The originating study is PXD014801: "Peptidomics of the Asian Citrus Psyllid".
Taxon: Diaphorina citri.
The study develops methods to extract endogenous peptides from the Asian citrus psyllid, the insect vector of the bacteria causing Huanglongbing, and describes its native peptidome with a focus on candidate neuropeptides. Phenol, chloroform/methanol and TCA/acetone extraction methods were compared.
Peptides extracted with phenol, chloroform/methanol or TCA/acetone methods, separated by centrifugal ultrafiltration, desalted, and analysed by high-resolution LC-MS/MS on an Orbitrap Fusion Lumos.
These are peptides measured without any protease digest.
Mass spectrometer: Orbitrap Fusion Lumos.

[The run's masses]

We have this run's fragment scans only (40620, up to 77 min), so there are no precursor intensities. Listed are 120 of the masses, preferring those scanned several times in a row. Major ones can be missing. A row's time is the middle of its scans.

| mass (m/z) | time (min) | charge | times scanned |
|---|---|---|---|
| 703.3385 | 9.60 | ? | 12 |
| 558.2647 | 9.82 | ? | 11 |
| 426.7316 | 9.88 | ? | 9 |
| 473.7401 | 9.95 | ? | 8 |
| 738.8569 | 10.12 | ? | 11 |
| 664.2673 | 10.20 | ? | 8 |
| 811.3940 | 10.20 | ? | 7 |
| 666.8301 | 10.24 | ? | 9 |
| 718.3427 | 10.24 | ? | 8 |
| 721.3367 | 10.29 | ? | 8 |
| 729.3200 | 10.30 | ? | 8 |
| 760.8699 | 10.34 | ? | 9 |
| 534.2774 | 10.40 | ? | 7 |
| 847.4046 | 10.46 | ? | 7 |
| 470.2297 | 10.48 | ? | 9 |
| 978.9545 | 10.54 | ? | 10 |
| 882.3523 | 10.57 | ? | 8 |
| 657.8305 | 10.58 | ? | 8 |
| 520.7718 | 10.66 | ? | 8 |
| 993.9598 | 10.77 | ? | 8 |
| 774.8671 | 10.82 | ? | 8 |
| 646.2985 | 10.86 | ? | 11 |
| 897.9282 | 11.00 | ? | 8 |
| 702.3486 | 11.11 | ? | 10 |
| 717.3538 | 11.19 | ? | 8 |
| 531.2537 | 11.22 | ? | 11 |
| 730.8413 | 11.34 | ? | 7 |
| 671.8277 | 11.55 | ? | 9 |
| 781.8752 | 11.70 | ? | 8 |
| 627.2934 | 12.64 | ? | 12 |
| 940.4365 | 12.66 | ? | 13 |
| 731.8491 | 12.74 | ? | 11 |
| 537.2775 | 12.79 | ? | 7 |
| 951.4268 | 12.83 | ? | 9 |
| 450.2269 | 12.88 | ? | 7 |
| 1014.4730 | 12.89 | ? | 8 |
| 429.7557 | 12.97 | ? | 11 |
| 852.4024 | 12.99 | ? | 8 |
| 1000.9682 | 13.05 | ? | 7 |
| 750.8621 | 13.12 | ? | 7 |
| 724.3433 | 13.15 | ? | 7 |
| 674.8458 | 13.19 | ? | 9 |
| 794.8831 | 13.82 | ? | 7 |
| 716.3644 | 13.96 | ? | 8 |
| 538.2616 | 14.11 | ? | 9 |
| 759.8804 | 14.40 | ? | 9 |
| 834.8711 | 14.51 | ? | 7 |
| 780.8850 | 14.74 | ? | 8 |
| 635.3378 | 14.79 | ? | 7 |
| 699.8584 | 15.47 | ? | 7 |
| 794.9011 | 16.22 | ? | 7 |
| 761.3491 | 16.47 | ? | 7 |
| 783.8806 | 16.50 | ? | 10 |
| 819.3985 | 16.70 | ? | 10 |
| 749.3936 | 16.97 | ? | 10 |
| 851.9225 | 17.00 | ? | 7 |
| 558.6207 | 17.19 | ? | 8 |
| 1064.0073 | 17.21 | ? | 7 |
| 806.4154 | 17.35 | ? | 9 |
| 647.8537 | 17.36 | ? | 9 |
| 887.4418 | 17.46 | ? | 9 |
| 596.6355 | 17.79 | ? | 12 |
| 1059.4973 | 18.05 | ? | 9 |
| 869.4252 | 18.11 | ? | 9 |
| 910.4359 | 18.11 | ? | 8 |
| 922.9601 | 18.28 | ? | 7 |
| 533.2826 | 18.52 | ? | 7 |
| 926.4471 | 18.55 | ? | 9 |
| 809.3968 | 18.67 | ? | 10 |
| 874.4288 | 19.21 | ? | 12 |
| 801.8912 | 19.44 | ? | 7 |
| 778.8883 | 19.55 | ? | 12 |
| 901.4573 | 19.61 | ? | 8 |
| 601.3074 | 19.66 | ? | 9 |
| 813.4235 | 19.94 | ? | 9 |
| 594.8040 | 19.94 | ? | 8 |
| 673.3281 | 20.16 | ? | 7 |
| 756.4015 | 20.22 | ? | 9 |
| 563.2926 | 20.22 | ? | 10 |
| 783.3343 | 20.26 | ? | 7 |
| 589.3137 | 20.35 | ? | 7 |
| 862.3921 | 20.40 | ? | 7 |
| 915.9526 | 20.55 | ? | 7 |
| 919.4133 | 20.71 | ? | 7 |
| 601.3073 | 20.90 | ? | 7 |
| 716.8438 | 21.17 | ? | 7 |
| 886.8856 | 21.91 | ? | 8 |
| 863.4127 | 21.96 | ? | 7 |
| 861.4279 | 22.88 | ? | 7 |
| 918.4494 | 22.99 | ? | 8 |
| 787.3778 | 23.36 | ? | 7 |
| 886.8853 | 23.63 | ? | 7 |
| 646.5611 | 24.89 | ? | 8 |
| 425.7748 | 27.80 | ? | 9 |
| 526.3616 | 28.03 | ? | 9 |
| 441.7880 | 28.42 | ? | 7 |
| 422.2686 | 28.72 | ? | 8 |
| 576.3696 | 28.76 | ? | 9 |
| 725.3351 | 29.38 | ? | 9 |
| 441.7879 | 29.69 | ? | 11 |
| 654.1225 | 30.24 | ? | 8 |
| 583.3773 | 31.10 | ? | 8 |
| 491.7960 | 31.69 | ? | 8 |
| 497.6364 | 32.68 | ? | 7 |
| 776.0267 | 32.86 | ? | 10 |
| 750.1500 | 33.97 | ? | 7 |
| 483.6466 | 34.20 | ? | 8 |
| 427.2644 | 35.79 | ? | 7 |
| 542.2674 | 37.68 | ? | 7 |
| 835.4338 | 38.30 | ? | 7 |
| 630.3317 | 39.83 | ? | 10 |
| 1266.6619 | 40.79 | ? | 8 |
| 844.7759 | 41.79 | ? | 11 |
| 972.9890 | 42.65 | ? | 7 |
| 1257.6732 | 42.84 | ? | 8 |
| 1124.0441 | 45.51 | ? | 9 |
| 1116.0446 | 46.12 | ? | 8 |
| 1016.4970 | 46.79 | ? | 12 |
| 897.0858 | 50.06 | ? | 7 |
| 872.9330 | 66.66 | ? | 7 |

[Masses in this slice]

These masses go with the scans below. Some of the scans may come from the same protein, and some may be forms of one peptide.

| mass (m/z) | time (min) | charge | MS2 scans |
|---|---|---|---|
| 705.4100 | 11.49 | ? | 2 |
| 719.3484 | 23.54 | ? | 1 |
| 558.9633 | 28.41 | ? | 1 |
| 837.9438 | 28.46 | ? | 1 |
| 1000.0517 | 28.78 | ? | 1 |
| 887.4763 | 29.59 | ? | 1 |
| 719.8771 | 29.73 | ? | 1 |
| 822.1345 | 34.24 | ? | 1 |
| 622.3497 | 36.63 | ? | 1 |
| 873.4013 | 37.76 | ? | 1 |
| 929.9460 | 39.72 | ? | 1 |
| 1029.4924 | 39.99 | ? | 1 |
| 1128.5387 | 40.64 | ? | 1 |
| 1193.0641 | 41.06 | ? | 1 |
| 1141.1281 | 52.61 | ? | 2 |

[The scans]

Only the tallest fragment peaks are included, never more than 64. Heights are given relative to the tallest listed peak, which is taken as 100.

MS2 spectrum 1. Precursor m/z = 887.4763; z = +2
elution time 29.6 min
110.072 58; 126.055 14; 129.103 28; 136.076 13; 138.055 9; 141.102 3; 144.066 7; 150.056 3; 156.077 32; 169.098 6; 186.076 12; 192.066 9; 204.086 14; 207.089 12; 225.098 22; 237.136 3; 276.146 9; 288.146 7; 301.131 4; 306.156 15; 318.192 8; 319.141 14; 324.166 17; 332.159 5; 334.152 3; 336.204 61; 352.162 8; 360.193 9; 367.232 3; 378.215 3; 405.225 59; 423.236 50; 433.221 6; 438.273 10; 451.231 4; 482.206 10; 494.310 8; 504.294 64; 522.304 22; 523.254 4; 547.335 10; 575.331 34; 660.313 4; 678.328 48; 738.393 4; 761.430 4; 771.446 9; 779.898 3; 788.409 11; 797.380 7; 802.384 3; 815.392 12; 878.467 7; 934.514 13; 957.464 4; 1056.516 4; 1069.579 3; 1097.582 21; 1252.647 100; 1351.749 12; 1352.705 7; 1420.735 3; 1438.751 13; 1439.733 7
Possible peptides:
- VVHSVPVVAAHPVYYH (very high, 99%)
From: Uncharacterized protein LOC103524954 isoform X1 (LOC103524954, A0A3Q0III8)
Fragment ions:
mz,ion
110.072,immonium H
136.076,immonium Y
156.077,y1
207.089,int. HS-H2O
225.098,int. HS
237.136,int. VH
301.131,y2-H2O
306.156,int. AHP
318.192,b3-H2O
319.141,y2
324.166,int. VHS
336.204,b3
360.193,int. PVY
405.225,b4-H2O
423.236,b4
438.273,int. PVVAA
482.206,y3
494.310,a5
504.294,b5-H2O
522.304,b5
523.254,int. PVYY
575.331,int. PVVAAH
678.328,y5
788.409,y14²⁺
815.392,y6
878.467,p-H2O²⁺
957.464,y8
1056.516,y9
1252.647,y11
1420.735,y13-H2O
1438.751,y13

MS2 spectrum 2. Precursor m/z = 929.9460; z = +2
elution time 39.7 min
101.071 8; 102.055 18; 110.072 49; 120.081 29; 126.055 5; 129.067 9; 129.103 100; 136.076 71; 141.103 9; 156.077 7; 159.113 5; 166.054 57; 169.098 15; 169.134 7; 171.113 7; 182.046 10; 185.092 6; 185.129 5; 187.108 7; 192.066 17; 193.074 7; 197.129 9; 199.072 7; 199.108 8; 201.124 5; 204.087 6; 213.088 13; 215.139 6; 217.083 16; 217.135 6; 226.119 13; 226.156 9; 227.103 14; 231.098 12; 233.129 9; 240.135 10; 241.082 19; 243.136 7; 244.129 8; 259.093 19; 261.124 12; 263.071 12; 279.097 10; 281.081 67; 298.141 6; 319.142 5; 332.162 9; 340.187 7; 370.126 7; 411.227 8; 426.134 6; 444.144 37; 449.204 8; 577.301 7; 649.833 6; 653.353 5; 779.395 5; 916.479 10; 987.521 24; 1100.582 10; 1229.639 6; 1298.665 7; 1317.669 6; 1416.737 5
Possible peptides:
- LGYDKPELALESVYDM[Oxidation] (very high, 99%)
From: Cytochrome c oxidase subunit 5A, mitochondrial (LOC103510081, A0A1S4ECN5)
Fragment ions:
mz,ion
102.055,immonium E
136.076,immonium Y
166.054,y1
171.113,b2
217.083,y2-CH4SO
263.071,y2-H2O
281.081,y2
340.187,int. PEL
411.227,int. PELA
426.134,y3-H2O
444.144,y3
449.204,b4
577.301,b5
649.833,b12-H2O²⁺
653.353,int. PELALE
916.479,b8
987.521,b9
1229.639,b11
1298.665,b12-H2O

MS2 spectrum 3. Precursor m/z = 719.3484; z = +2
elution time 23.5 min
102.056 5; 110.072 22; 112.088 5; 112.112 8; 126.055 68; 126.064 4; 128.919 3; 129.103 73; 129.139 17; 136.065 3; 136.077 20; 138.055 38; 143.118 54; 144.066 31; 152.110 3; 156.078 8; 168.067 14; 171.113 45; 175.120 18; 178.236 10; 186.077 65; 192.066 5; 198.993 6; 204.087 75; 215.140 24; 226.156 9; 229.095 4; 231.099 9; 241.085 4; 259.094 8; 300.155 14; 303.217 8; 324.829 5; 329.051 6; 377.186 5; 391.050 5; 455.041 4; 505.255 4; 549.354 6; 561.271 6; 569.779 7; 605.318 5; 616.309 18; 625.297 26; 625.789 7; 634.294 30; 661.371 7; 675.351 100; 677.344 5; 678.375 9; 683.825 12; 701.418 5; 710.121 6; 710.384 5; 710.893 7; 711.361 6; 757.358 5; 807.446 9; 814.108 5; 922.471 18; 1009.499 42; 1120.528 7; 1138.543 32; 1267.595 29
Possible peptides:
- AVEESDEEFVKR (very high, 99%)
From: Cytochrome c oxidase subunit 5A, mitochondrial (LOC103510081, A0A1S4ECN5)
Fragment ions:
mz,ion
102.056,immonium E
112.088,immonium R-NH3
143.118,a2
171.113,b2
175.120,y1
300.155,b3
303.217,y2
505.255,y8²⁺
549.354,y4
561.271,y9-NH3²⁺
569.779,y9²⁺
625.297,y10-H2O²⁺
625.789,y10-NH3²⁺
634.294,y10²⁺
661.371,y5-NH3
683.825,y11²⁺
807.446,y6
922.471,y7
1009.499,y8
1120.528,y9-H2O
1138.543,y9
1267.595,y10

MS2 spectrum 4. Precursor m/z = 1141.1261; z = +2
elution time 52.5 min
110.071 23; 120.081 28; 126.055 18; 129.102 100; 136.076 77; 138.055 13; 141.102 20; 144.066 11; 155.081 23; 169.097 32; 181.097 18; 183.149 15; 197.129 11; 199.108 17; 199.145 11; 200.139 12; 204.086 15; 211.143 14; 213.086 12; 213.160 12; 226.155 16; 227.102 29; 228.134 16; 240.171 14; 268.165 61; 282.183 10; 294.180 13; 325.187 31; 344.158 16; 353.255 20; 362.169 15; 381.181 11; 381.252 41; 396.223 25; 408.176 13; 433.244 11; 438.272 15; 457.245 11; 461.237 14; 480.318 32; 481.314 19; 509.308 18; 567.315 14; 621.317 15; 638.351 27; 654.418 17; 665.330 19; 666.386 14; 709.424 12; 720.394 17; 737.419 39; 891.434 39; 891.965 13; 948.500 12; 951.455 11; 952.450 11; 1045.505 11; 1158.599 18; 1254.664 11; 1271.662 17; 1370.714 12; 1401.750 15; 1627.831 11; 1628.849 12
Possible peptides:
- APLNLEVPKYEFPEPGLLVVG (high, 90%)
From: Cytochrome b-c1 complex subunit Rieske, mitochondrial (Q0PWT1)
Fragment ions:
mz,ion
120.081,immonium F
136.076,immonium Y
141.102,a2
169.097,b2
268.165,int. PGL
282.183,b3
325.187,int. PLN
381.252,int. PGLL
396.223,b4
438.272,int. PLNL
480.318,int. PGLLV
481.314,a5
509.308,b5
567.315,int. PLNLE
621.317,b6-NH3
638.351,b6
654.418,y7
665.330,int. PKYEF
666.386,int. PLNLEV
709.424,a7
720.394,b7-NH3
737.419,b7
1254.664,b11
1401.750,b12
1627.831,b14

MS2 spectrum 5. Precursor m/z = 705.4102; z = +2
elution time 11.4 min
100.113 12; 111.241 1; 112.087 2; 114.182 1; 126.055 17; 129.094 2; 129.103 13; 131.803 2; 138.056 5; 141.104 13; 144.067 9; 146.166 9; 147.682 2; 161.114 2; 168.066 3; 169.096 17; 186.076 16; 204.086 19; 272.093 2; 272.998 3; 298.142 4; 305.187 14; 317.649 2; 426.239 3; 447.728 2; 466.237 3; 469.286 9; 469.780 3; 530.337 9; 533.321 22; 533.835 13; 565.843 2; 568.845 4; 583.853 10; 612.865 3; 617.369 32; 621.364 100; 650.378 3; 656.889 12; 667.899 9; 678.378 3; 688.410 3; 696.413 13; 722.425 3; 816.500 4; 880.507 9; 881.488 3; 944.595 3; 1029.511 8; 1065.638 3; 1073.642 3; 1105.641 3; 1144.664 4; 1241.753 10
Possible peptides:
- PAPAEKKSAPKKTG (very high, 99%)
From: Uncharacterized protein LOC103516824 (LOC103516824, A0A1S3DFM8)
Fragment ions:
mz,ion
141.104,a2
169.096,b2
298.142,int. PAE
305.187,y3
426.239,int. PAEK
466.237,b5
530.337,y5
612.865,y12-NH3²⁺
617.369,b12²⁺
621.364,y12²⁺
656.889,y13²⁺
667.899,b13²⁺
688.410,y7
696.413,p-H2O²⁺
722.425,b7
816.500,y8
880.507,b9
944.595,y9
1073.642,y10
1105.641,b11
1144.664,y11
1241.753,y12

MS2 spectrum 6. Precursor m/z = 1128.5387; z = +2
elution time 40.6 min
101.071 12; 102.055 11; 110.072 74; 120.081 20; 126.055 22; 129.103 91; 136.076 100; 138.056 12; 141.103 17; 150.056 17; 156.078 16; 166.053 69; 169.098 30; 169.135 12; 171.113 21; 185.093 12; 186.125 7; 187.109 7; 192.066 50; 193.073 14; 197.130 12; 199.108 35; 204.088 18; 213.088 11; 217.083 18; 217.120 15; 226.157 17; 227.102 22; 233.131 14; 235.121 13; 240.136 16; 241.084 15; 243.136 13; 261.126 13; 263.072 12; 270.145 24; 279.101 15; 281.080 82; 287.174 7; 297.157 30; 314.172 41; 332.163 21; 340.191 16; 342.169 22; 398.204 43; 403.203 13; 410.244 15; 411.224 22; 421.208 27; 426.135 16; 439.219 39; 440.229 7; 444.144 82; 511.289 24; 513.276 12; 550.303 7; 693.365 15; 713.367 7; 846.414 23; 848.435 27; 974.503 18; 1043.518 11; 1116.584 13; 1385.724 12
Compared with scan 2, the neutral mass is about 397.19 Da heavier. Recurring here: scan 2's y1, y2 and y3. Shifted by that mass: scan 2's b5 to 974.503 (b9 here).
Possible peptides:
- TPAQLGYDKPELALESVYDM[Oxidation] (high, 90%)
From: Cytochrome c oxidase subunit 5A, mitochondrial (LOC103510081, A0A1S4ECN5)
Fragment ions:
mz,ion
101.071,immonium Q
102.055,immonium E
136.076,immonium Y
166.053,y1
171.113,a2
199.108,b2
217.083,y2-CH4SO
263.072,y2-H2O
270.145,b3
281.080,y2
297.157,int. PAQ
314.172,int. ELA
398.204,b4
410.244,int. PAQL
411.224,int. PELA
426.135,y3-H2O
444.144,y3
511.289,b5
550.303,b6-H2O
713.367,b7-H2O
848.435,b16-H2O²⁺
974.503,b9

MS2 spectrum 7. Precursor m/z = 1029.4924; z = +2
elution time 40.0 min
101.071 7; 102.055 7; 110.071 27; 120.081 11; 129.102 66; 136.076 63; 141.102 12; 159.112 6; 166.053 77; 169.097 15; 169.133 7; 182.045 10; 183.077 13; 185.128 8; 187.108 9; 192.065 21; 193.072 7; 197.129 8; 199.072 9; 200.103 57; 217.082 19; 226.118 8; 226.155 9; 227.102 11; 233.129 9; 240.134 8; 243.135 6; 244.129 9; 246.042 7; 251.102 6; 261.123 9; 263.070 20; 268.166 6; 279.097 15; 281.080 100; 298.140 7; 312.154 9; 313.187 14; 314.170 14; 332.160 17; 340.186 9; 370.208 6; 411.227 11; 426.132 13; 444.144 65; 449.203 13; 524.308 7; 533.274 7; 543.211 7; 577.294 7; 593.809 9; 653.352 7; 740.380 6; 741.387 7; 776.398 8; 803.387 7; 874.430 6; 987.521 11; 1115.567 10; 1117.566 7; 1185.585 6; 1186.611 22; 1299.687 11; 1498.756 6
Compared with scan 6, the neutral mass is about 198.09 Da lighter. Recurring here: scan 6's y1, y2 and y3. Shifted by that mass: scan 6's b9 to 776.398 (b7 here).
Possible peptides:
- AQLGYDKPELALESVYDM[Oxidation] (very high, 99%)
From: Cytochrome c oxidase subunit 5A, mitochondrial (LOC103510081, A0A1S4ECN5)
Fragment ions:
mz,ion
101.071,immonium Q
102.055,immonium E
136.076,immonium Y
159.112,int. SV-CO
166.053,y1
169.097,int. SV-H2O
183.077,b2-NH3
185.128,int. LA
187.108,int. SV
200.103,b2
217.082,y2-CH4SO
226.155,int. KP
227.102,int. PE
243.135,int. EL
244.129,int. DK
251.102,int. YD-CO
263.070,y2-H2O
279.097,int. YD
281.080,y2
313.187,b3
314.170,int. ELA
340.186,int. PEL
370.208,b4
411.227,int. PELA
426.132,y3-H2O
444.144,y3
449.203,int. LGYD
524.308,int. PELAL
533.274,b5
543.211,y4
593.809,b11²⁺
653.352,int. PELALE
776.398,b7
1115.567,b10
1186.611,b11
1299.687,b12

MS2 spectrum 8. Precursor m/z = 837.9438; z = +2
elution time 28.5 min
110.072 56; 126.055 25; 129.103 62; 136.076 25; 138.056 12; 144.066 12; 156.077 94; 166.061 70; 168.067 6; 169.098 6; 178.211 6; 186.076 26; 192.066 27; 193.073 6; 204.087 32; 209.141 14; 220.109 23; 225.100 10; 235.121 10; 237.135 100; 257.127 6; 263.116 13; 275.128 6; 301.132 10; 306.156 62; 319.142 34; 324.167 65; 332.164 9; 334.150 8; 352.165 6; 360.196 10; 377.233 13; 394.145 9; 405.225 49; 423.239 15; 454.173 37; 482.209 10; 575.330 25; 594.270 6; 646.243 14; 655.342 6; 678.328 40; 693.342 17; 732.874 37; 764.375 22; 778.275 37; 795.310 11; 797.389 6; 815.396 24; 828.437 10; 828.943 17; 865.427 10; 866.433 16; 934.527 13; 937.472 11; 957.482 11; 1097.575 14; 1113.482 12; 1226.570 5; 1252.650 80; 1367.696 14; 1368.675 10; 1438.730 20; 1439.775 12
Compared with scan 1, this peptide measures about 99.07 Da lighter. The peaks in common include scan 1's y1, y2, y3, y5, y6 and y11. Shifted by that mass: that scan's b3 to 237.135 (b2 here), b4 to 324.167 (b3 here), b5 to 423.239 (b4 here).
Possible peptides:
- VHSVPVVAAHPVYYH (very high, 99%)
From: Uncharacterized protein LOC103524954 isoform X1 (LOC103524954, A0A3Q0III8)
Fragment ions:
mz,ion
110.072,immonium H
136.076,immonium Y
156.077,y1
209.141,a2
225.100,int. HS
235.121,int. HP
237.135,b2
301.132,y2-H2O
306.156,b3-H2O
319.142,y2
324.167,b3
405.225,b4-H2O
423.239,b4
482.209,y3
575.330,int. PVVAAH
678.328,y5
815.396,y6
828.943,p-H2O²⁺
1252.650,y11

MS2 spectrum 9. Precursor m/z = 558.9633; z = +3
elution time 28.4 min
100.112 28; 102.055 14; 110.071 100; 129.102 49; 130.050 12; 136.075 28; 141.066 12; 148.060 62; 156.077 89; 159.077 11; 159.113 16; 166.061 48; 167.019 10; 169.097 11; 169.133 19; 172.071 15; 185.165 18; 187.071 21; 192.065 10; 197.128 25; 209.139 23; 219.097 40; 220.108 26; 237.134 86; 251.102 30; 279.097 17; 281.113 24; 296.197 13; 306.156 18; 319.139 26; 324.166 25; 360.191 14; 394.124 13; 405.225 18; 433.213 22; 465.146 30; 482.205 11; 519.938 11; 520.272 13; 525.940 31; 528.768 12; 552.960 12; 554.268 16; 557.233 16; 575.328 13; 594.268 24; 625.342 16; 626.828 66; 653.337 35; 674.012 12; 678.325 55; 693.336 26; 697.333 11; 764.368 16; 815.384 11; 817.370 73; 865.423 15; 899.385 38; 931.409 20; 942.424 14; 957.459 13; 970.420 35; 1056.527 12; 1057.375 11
The same neutral mass as scan 8, at another charge and at about the same time. The peaks in common include that scan's b2, b3, y1, y2, y3, y5 and y6.
Possible peptides:
- VHSVPVVAAHPVYYH (very high, 99%)
From: Uncharacterized protein LOC103524954 isoform X1 (LOC103524954, A0A3Q0III8)
Fragment ions:
mz,ion
110.071,immonium H
136.075,immonium Y
156.077,y1
209.139,a2
237.134,b2
296.197,int. VPV
306.156,b3-H2O
319.139,y2
324.166,b3
360.191,int. PVY
405.225,b4-H2O
482.205,y3
525.940,y14³⁺
528.768,y9²⁺
552.960,p-H2O³⁺
575.328,int. PVVAAH
626.828,y11²⁺
678.325,y5
815.384,y6
957.459,y8
1056.527,y9

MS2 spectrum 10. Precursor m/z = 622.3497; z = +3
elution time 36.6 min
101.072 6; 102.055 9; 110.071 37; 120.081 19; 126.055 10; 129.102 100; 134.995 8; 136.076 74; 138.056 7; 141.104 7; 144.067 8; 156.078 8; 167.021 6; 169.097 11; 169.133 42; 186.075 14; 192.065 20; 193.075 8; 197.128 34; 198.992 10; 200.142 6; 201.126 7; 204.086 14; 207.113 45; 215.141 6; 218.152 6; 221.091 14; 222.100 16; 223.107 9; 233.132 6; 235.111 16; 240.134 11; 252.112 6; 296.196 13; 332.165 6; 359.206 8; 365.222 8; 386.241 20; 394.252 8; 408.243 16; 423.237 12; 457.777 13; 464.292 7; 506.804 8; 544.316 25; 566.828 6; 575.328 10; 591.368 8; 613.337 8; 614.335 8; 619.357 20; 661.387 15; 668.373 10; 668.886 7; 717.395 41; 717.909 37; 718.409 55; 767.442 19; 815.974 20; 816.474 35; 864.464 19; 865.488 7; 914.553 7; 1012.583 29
Possible peptides:
- YAPVVSVHPVVPAYPAAK (very high, 99%)
From: Uncharacterized protein LOC103524954 isoform X1 (LOC103524954, A0A3Q0III8)
Fragment ions:
mz,ion
110.071,immonium H
129.102,y1-H2O
136.076,immonium Y
200.142,y2-H2O
201.126,y2-NH3
207.113,a2
218.152,y2
235.111,b2
240.134,int. PAA
296.196,int. PVV
332.165,b3
359.206,y7²⁺
386.241,y4
423.237,int. VSVH
464.292,int. PVVPA
506.804,y10²⁺
544.316,y16³⁺
575.328,y11²⁺
619.357,int. PVVSVH
668.373,y13²⁺
717.395,y7
717.909,y14²⁺
718.409,y14²⁺ 13C
767.442,y15²⁺
815.974,y16²⁺
816.474,y8
1012.583,y10

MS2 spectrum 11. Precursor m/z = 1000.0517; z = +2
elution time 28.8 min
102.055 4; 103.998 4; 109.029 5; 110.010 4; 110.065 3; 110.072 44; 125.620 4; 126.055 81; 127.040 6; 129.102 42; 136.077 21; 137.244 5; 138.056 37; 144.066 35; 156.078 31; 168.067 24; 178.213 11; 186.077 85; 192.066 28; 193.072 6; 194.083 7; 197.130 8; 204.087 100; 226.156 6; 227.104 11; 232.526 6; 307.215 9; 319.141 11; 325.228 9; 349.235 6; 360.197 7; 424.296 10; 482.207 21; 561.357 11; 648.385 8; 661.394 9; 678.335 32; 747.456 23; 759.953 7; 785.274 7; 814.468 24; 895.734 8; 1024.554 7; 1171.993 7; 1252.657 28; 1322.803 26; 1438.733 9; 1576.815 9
Compared with scan 1, this peptide measures about 225.15 Da heavier. Shared peaks include that scan's y1, y2, y3, y5, y11 and y13. Shifted by that mass: scan 1's b3 to 561.357 (b5 here), b4 to 648.385 (b6 here), b5 to 747.456 (b7 here).
Possible peptides:
- KPVVHSVPVVAAHPVYYH (very high, 99%)
From: Uncharacterized protein LOC103524954 isoform X1 (LOC103524954, A0A3Q0III8)
Fragment ions:
mz,ion
110.072,immonium H
136.077,immonium Y
156.078,y1
226.156,b2
307.215,b3-H2O
319.141,y2
325.228,b3
360.197,int. PVY
424.296,b4
482.207,y3
561.357,b5
648.385,b6
661.394,b13²⁺
678.335,y5
747.456,b7
1252.657,y11
1438.733,y13

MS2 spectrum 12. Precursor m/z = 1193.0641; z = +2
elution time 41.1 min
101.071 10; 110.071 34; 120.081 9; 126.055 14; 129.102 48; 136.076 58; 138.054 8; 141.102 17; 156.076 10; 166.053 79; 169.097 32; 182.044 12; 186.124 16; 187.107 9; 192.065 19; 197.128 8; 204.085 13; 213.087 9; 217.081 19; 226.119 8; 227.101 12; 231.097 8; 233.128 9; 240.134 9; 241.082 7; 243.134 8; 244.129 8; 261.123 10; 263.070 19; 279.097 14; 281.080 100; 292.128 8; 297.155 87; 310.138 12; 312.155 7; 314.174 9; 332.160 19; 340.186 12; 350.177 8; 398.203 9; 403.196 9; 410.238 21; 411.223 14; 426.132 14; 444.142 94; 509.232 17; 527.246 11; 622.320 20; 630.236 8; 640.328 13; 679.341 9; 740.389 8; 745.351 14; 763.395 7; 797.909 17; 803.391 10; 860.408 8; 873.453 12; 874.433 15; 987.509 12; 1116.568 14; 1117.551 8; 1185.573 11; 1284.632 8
Compared with scan 6, the neutral mass is about 129.05 Da heavier. Shared peaks include scan 6's y1, y2 and y3. Shifted by that mass: scan 6's b4 to 527.246 (b5 here), b5 to 640.328 (b6 here).
Possible peptides:
- ETPAQLGYDKPELALESVYDM[Oxidation] (high, 90%)
From: Cytochrome c oxidase subunit 5A, mitochondrial (LOC103510081, A0A1S4ECN5)
Fragment ions:
mz,ion
101.071,immonium Q
136.076,immonium Y
141.102,int. PA-CO
166.053,y1
169.097,int. PA
187.107,int. SV
213.087,b2-H2O
217.081,y2-CH4SO
227.101,int. PE
231.097,b2
243.134,int. EL
244.129,int. DK
263.070,y2-H2O
279.097,int. YD
281.080,y2
297.155,int. PAQ
310.138,b3-H2O
340.186,int. PEL
398.203,int. TPAQ
410.238,int. PAQL
411.223,int. PELA
426.132,y3-H2O
444.142,y3
509.232,b5-H2O
527.246,b5
622.320,b6-H2O
630.236,y5
640.328,b6
679.341,b7-H2O
860.408,b8

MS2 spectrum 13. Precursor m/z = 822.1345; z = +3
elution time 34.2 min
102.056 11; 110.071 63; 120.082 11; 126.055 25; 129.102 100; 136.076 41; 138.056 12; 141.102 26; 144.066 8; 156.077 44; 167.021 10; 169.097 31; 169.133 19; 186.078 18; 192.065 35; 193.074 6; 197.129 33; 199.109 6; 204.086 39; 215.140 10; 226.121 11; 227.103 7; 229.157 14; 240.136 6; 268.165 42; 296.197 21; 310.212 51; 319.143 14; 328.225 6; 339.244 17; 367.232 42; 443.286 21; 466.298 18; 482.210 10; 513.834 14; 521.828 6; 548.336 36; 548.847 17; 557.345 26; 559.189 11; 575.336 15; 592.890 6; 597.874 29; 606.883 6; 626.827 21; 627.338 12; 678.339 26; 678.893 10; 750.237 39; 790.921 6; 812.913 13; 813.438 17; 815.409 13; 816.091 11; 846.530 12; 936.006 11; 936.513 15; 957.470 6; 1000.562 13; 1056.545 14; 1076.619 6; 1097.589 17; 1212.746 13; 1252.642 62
Relative to scan 11, this peptide measures about 465.29 Da heavier. Recurring here: scan 11's y1, y2, y3 and y11. Shifted by that mass: that scan's b7 to 1212.746 (b12 here).
Possible peptides:
- APVVVKPVVHSVPVVAAHPVYYH (very high, 99%)
From: Uncharacterized protein LOC103524954 isoform X1 (LOC103524954, A0A3Q0III8)
Fragment ions:
mz,ion
110.071,immonium H
136.076,immonium Y
141.102,a2
156.077,y1
169.097,b2
169.133,int. PV-CO
197.129,int. PV
268.165,b3
296.197,int. PVV
319.143,y2
367.232,b4
466.298,b5
482.210,y3
513.834,b10²⁺
548.336,b11-H2O²⁺
557.345,b11²⁺
597.874,b12-H2O²⁺
606.883,b12²⁺
626.827,y11²⁺
936.006,y17²⁺
936.513,y17²⁺ 13C
957.470,y8
1056.545,y9
1212.746,b12
1252.642,y11

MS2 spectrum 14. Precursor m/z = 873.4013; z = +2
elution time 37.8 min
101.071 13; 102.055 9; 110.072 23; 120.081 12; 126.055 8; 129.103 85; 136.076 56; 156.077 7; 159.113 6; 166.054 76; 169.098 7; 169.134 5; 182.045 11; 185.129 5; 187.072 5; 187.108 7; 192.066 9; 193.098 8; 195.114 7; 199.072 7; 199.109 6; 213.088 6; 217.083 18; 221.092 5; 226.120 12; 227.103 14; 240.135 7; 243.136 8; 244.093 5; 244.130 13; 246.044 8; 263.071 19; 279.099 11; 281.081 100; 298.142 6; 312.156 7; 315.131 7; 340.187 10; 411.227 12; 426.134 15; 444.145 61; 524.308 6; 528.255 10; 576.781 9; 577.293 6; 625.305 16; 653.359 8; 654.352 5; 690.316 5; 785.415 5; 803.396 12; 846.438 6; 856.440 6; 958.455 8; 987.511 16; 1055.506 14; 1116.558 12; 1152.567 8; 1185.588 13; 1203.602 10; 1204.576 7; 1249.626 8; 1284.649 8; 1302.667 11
Relative to scan 2, this peptide measures about 113.09 Da lighter. Recurring here: that scan's y1, y2 and y3. Moved by the same mass: that scan's b8 to 803.396 (b7 here), b11 to 1116.558 (b10 here).
Possible peptides:
- GYDKPELALESVYDM[Oxidation] (very high, 99%)
From: Cytochrome c oxidase subunit 5A, mitochondrial (LOC103510081, A0A1S4ECN5)
Fragment ions:
mz,ion
102.055,immonium E
136.076,immonium Y
159.113,int. SV-CO
166.054,y1
169.098,int. SV-H2O
185.129,int. LA
187.108,int. SV
193.098,a2
199.109,int. PE-CO
217.083,y2-CH4SO
221.092,b2
227.103,int. PE
243.136,int. EL
244.130,int. DK
263.071,y2-H2O
279.099,int. YD
281.081,y2
340.187,int. PEL
411.227,int. PELA
426.134,y3-H2O
444.145,y3
524.308,int. PELAL
690.316,b6
803.396,b7
987.511,b9
1116.558,b10
1185.588,b11-H2O
1203.602,b11
1284.649,b12-H2O
1302.667,b12

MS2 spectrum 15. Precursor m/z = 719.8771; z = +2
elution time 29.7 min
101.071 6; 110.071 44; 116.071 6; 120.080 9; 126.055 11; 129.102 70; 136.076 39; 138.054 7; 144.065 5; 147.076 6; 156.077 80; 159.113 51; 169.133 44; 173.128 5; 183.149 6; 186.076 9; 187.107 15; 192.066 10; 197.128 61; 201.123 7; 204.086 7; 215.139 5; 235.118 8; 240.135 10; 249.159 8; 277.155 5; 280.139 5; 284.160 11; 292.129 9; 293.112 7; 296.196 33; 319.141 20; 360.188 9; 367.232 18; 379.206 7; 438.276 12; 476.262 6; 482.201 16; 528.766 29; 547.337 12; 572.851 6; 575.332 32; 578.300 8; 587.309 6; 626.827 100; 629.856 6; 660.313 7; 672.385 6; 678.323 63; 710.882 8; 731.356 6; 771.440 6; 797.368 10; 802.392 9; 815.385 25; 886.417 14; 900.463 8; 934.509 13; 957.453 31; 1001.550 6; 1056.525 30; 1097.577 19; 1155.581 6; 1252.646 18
Compared with scan 9, the neutral mass is about 236.13 Da lighter. The peaks in common include that scan's y2, y3, y5, y6, y8, y9, y9²⁺ and y11²⁺.
Possible peptides:
- SVPVVAAHPVYYH (very high, 99%)
From: Uncharacterized protein LOC103524954 isoform X1 (LOC103524954, A0A3Q0III8)
Fragment ions:
mz,ion
110.071,immonium H
136.076,immonium Y
156.077,y1
159.113,a2
169.133,int. VP-CO
187.107,b2
197.128,int. VP
235.118,int. HP
280.139,int. AAH
284.160,b3
296.196,int. VPV
319.141,y2
367.232,int. PVVA
379.206,int. VAAH
482.201,y3
528.766,y9²⁺
575.332,int. PVVAAH
578.300,y10²⁺
626.827,y11²⁺
678.323,y5
815.385,y6
886.417,y7
957.453,y8
1056.525,y9
1252.646,y11

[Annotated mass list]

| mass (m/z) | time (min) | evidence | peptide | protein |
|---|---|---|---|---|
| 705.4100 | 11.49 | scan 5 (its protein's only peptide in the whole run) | PAPAEKKSAPKKTG | Uncharacterized protein LOC103516824 (A0A1S3DFM8) (rests on one peptide) |
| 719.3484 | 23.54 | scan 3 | AVEESDEEFVKR | Cytochrome c oxidase subunit 5A, mitochondrial (A0A1S4ECN5) |
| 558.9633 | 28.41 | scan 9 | VHSVPVVAAHPVYYH | Uncharacterized protein LOC103524954 isoform X1 (A0A3Q0III8) |
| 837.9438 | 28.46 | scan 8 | VHSVPVVAAHPVYYH | Uncharacterized protein LOC103524954 isoform X1 (A0A3Q0III8) |
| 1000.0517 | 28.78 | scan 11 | KPVVHSVPVVAAHPVYYH | Uncharacterized protein LOC103524954 isoform X1 (A0A3Q0III8) |
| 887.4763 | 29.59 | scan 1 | VVHSVPVVAAHPVYYH | Uncharacterized protein LOC103524954 isoform X1 (A0A3Q0III8) |
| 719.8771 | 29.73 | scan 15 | SVPVVAAHPVYYH | Uncharacterized protein LOC103524954 isoform X1 (A0A3Q0III8) |
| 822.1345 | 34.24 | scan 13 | APVVVKPVVHSVPVVAAHPVYYH | Uncharacterized protein LOC103524954 isoform X1 (A0A3Q0III8) |
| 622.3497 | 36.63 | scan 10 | YAPVVSVHPVVPAYPAAK | Uncharacterized protein LOC103524954 isoform X1 (A0A3Q0III8) |
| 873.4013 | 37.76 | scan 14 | GYDKPELALESVYDM[Oxidation] | Cytochrome c oxidase subunit 5A, mitochondrial (A0A1S4ECN5) |
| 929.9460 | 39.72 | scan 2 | LGYDKPELALESVYDM[Oxidation] | Cytochrome c oxidase subunit 5A, mitochondrial (A0A1S4ECN5) |
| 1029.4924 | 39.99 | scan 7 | AQLGYDKPELALESVYDM[Oxidation] | Cytochrome c oxidase subunit 5A, mitochondrial (A0A1S4ECN5) |
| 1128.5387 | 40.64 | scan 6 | TPAQLGYDKPELALESVYDM[Oxidation] | Cytochrome c oxidase subunit 5A, mitochondrial (A0A1S4ECN5) |
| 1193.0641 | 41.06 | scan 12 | ETPAQLGYDKPELALESVYDM[Oxidation] | Cytochrome c oxidase subunit 5A, mitochondrial (A0A1S4ECN5) |
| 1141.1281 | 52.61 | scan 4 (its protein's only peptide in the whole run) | APLNLEVPKYEFPEPGLLVVG | Cytochrome b-c1 complex subunit Rieske, mitochondrial (Q0PWT1) (rests on one peptide) |

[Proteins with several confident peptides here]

- Scans 1, 8, 9, 10, 11, 13 and 15: 6 peptides of Uncharacterized protein LOC103524954 isoform X1 (LOC103524954, A0A3Q0III8). These scans cover residues 33-50 and 69-91 of its 91 residues.
- Scans 2, 3, 6, 7, 12 and 14: 6 peptides of Cytochrome c oxidase subunit 5A, mitochondrial (LOC103510081, A0A1S4ECN5). These scans cover residues 39-50 and 136-156 of its 156 residues.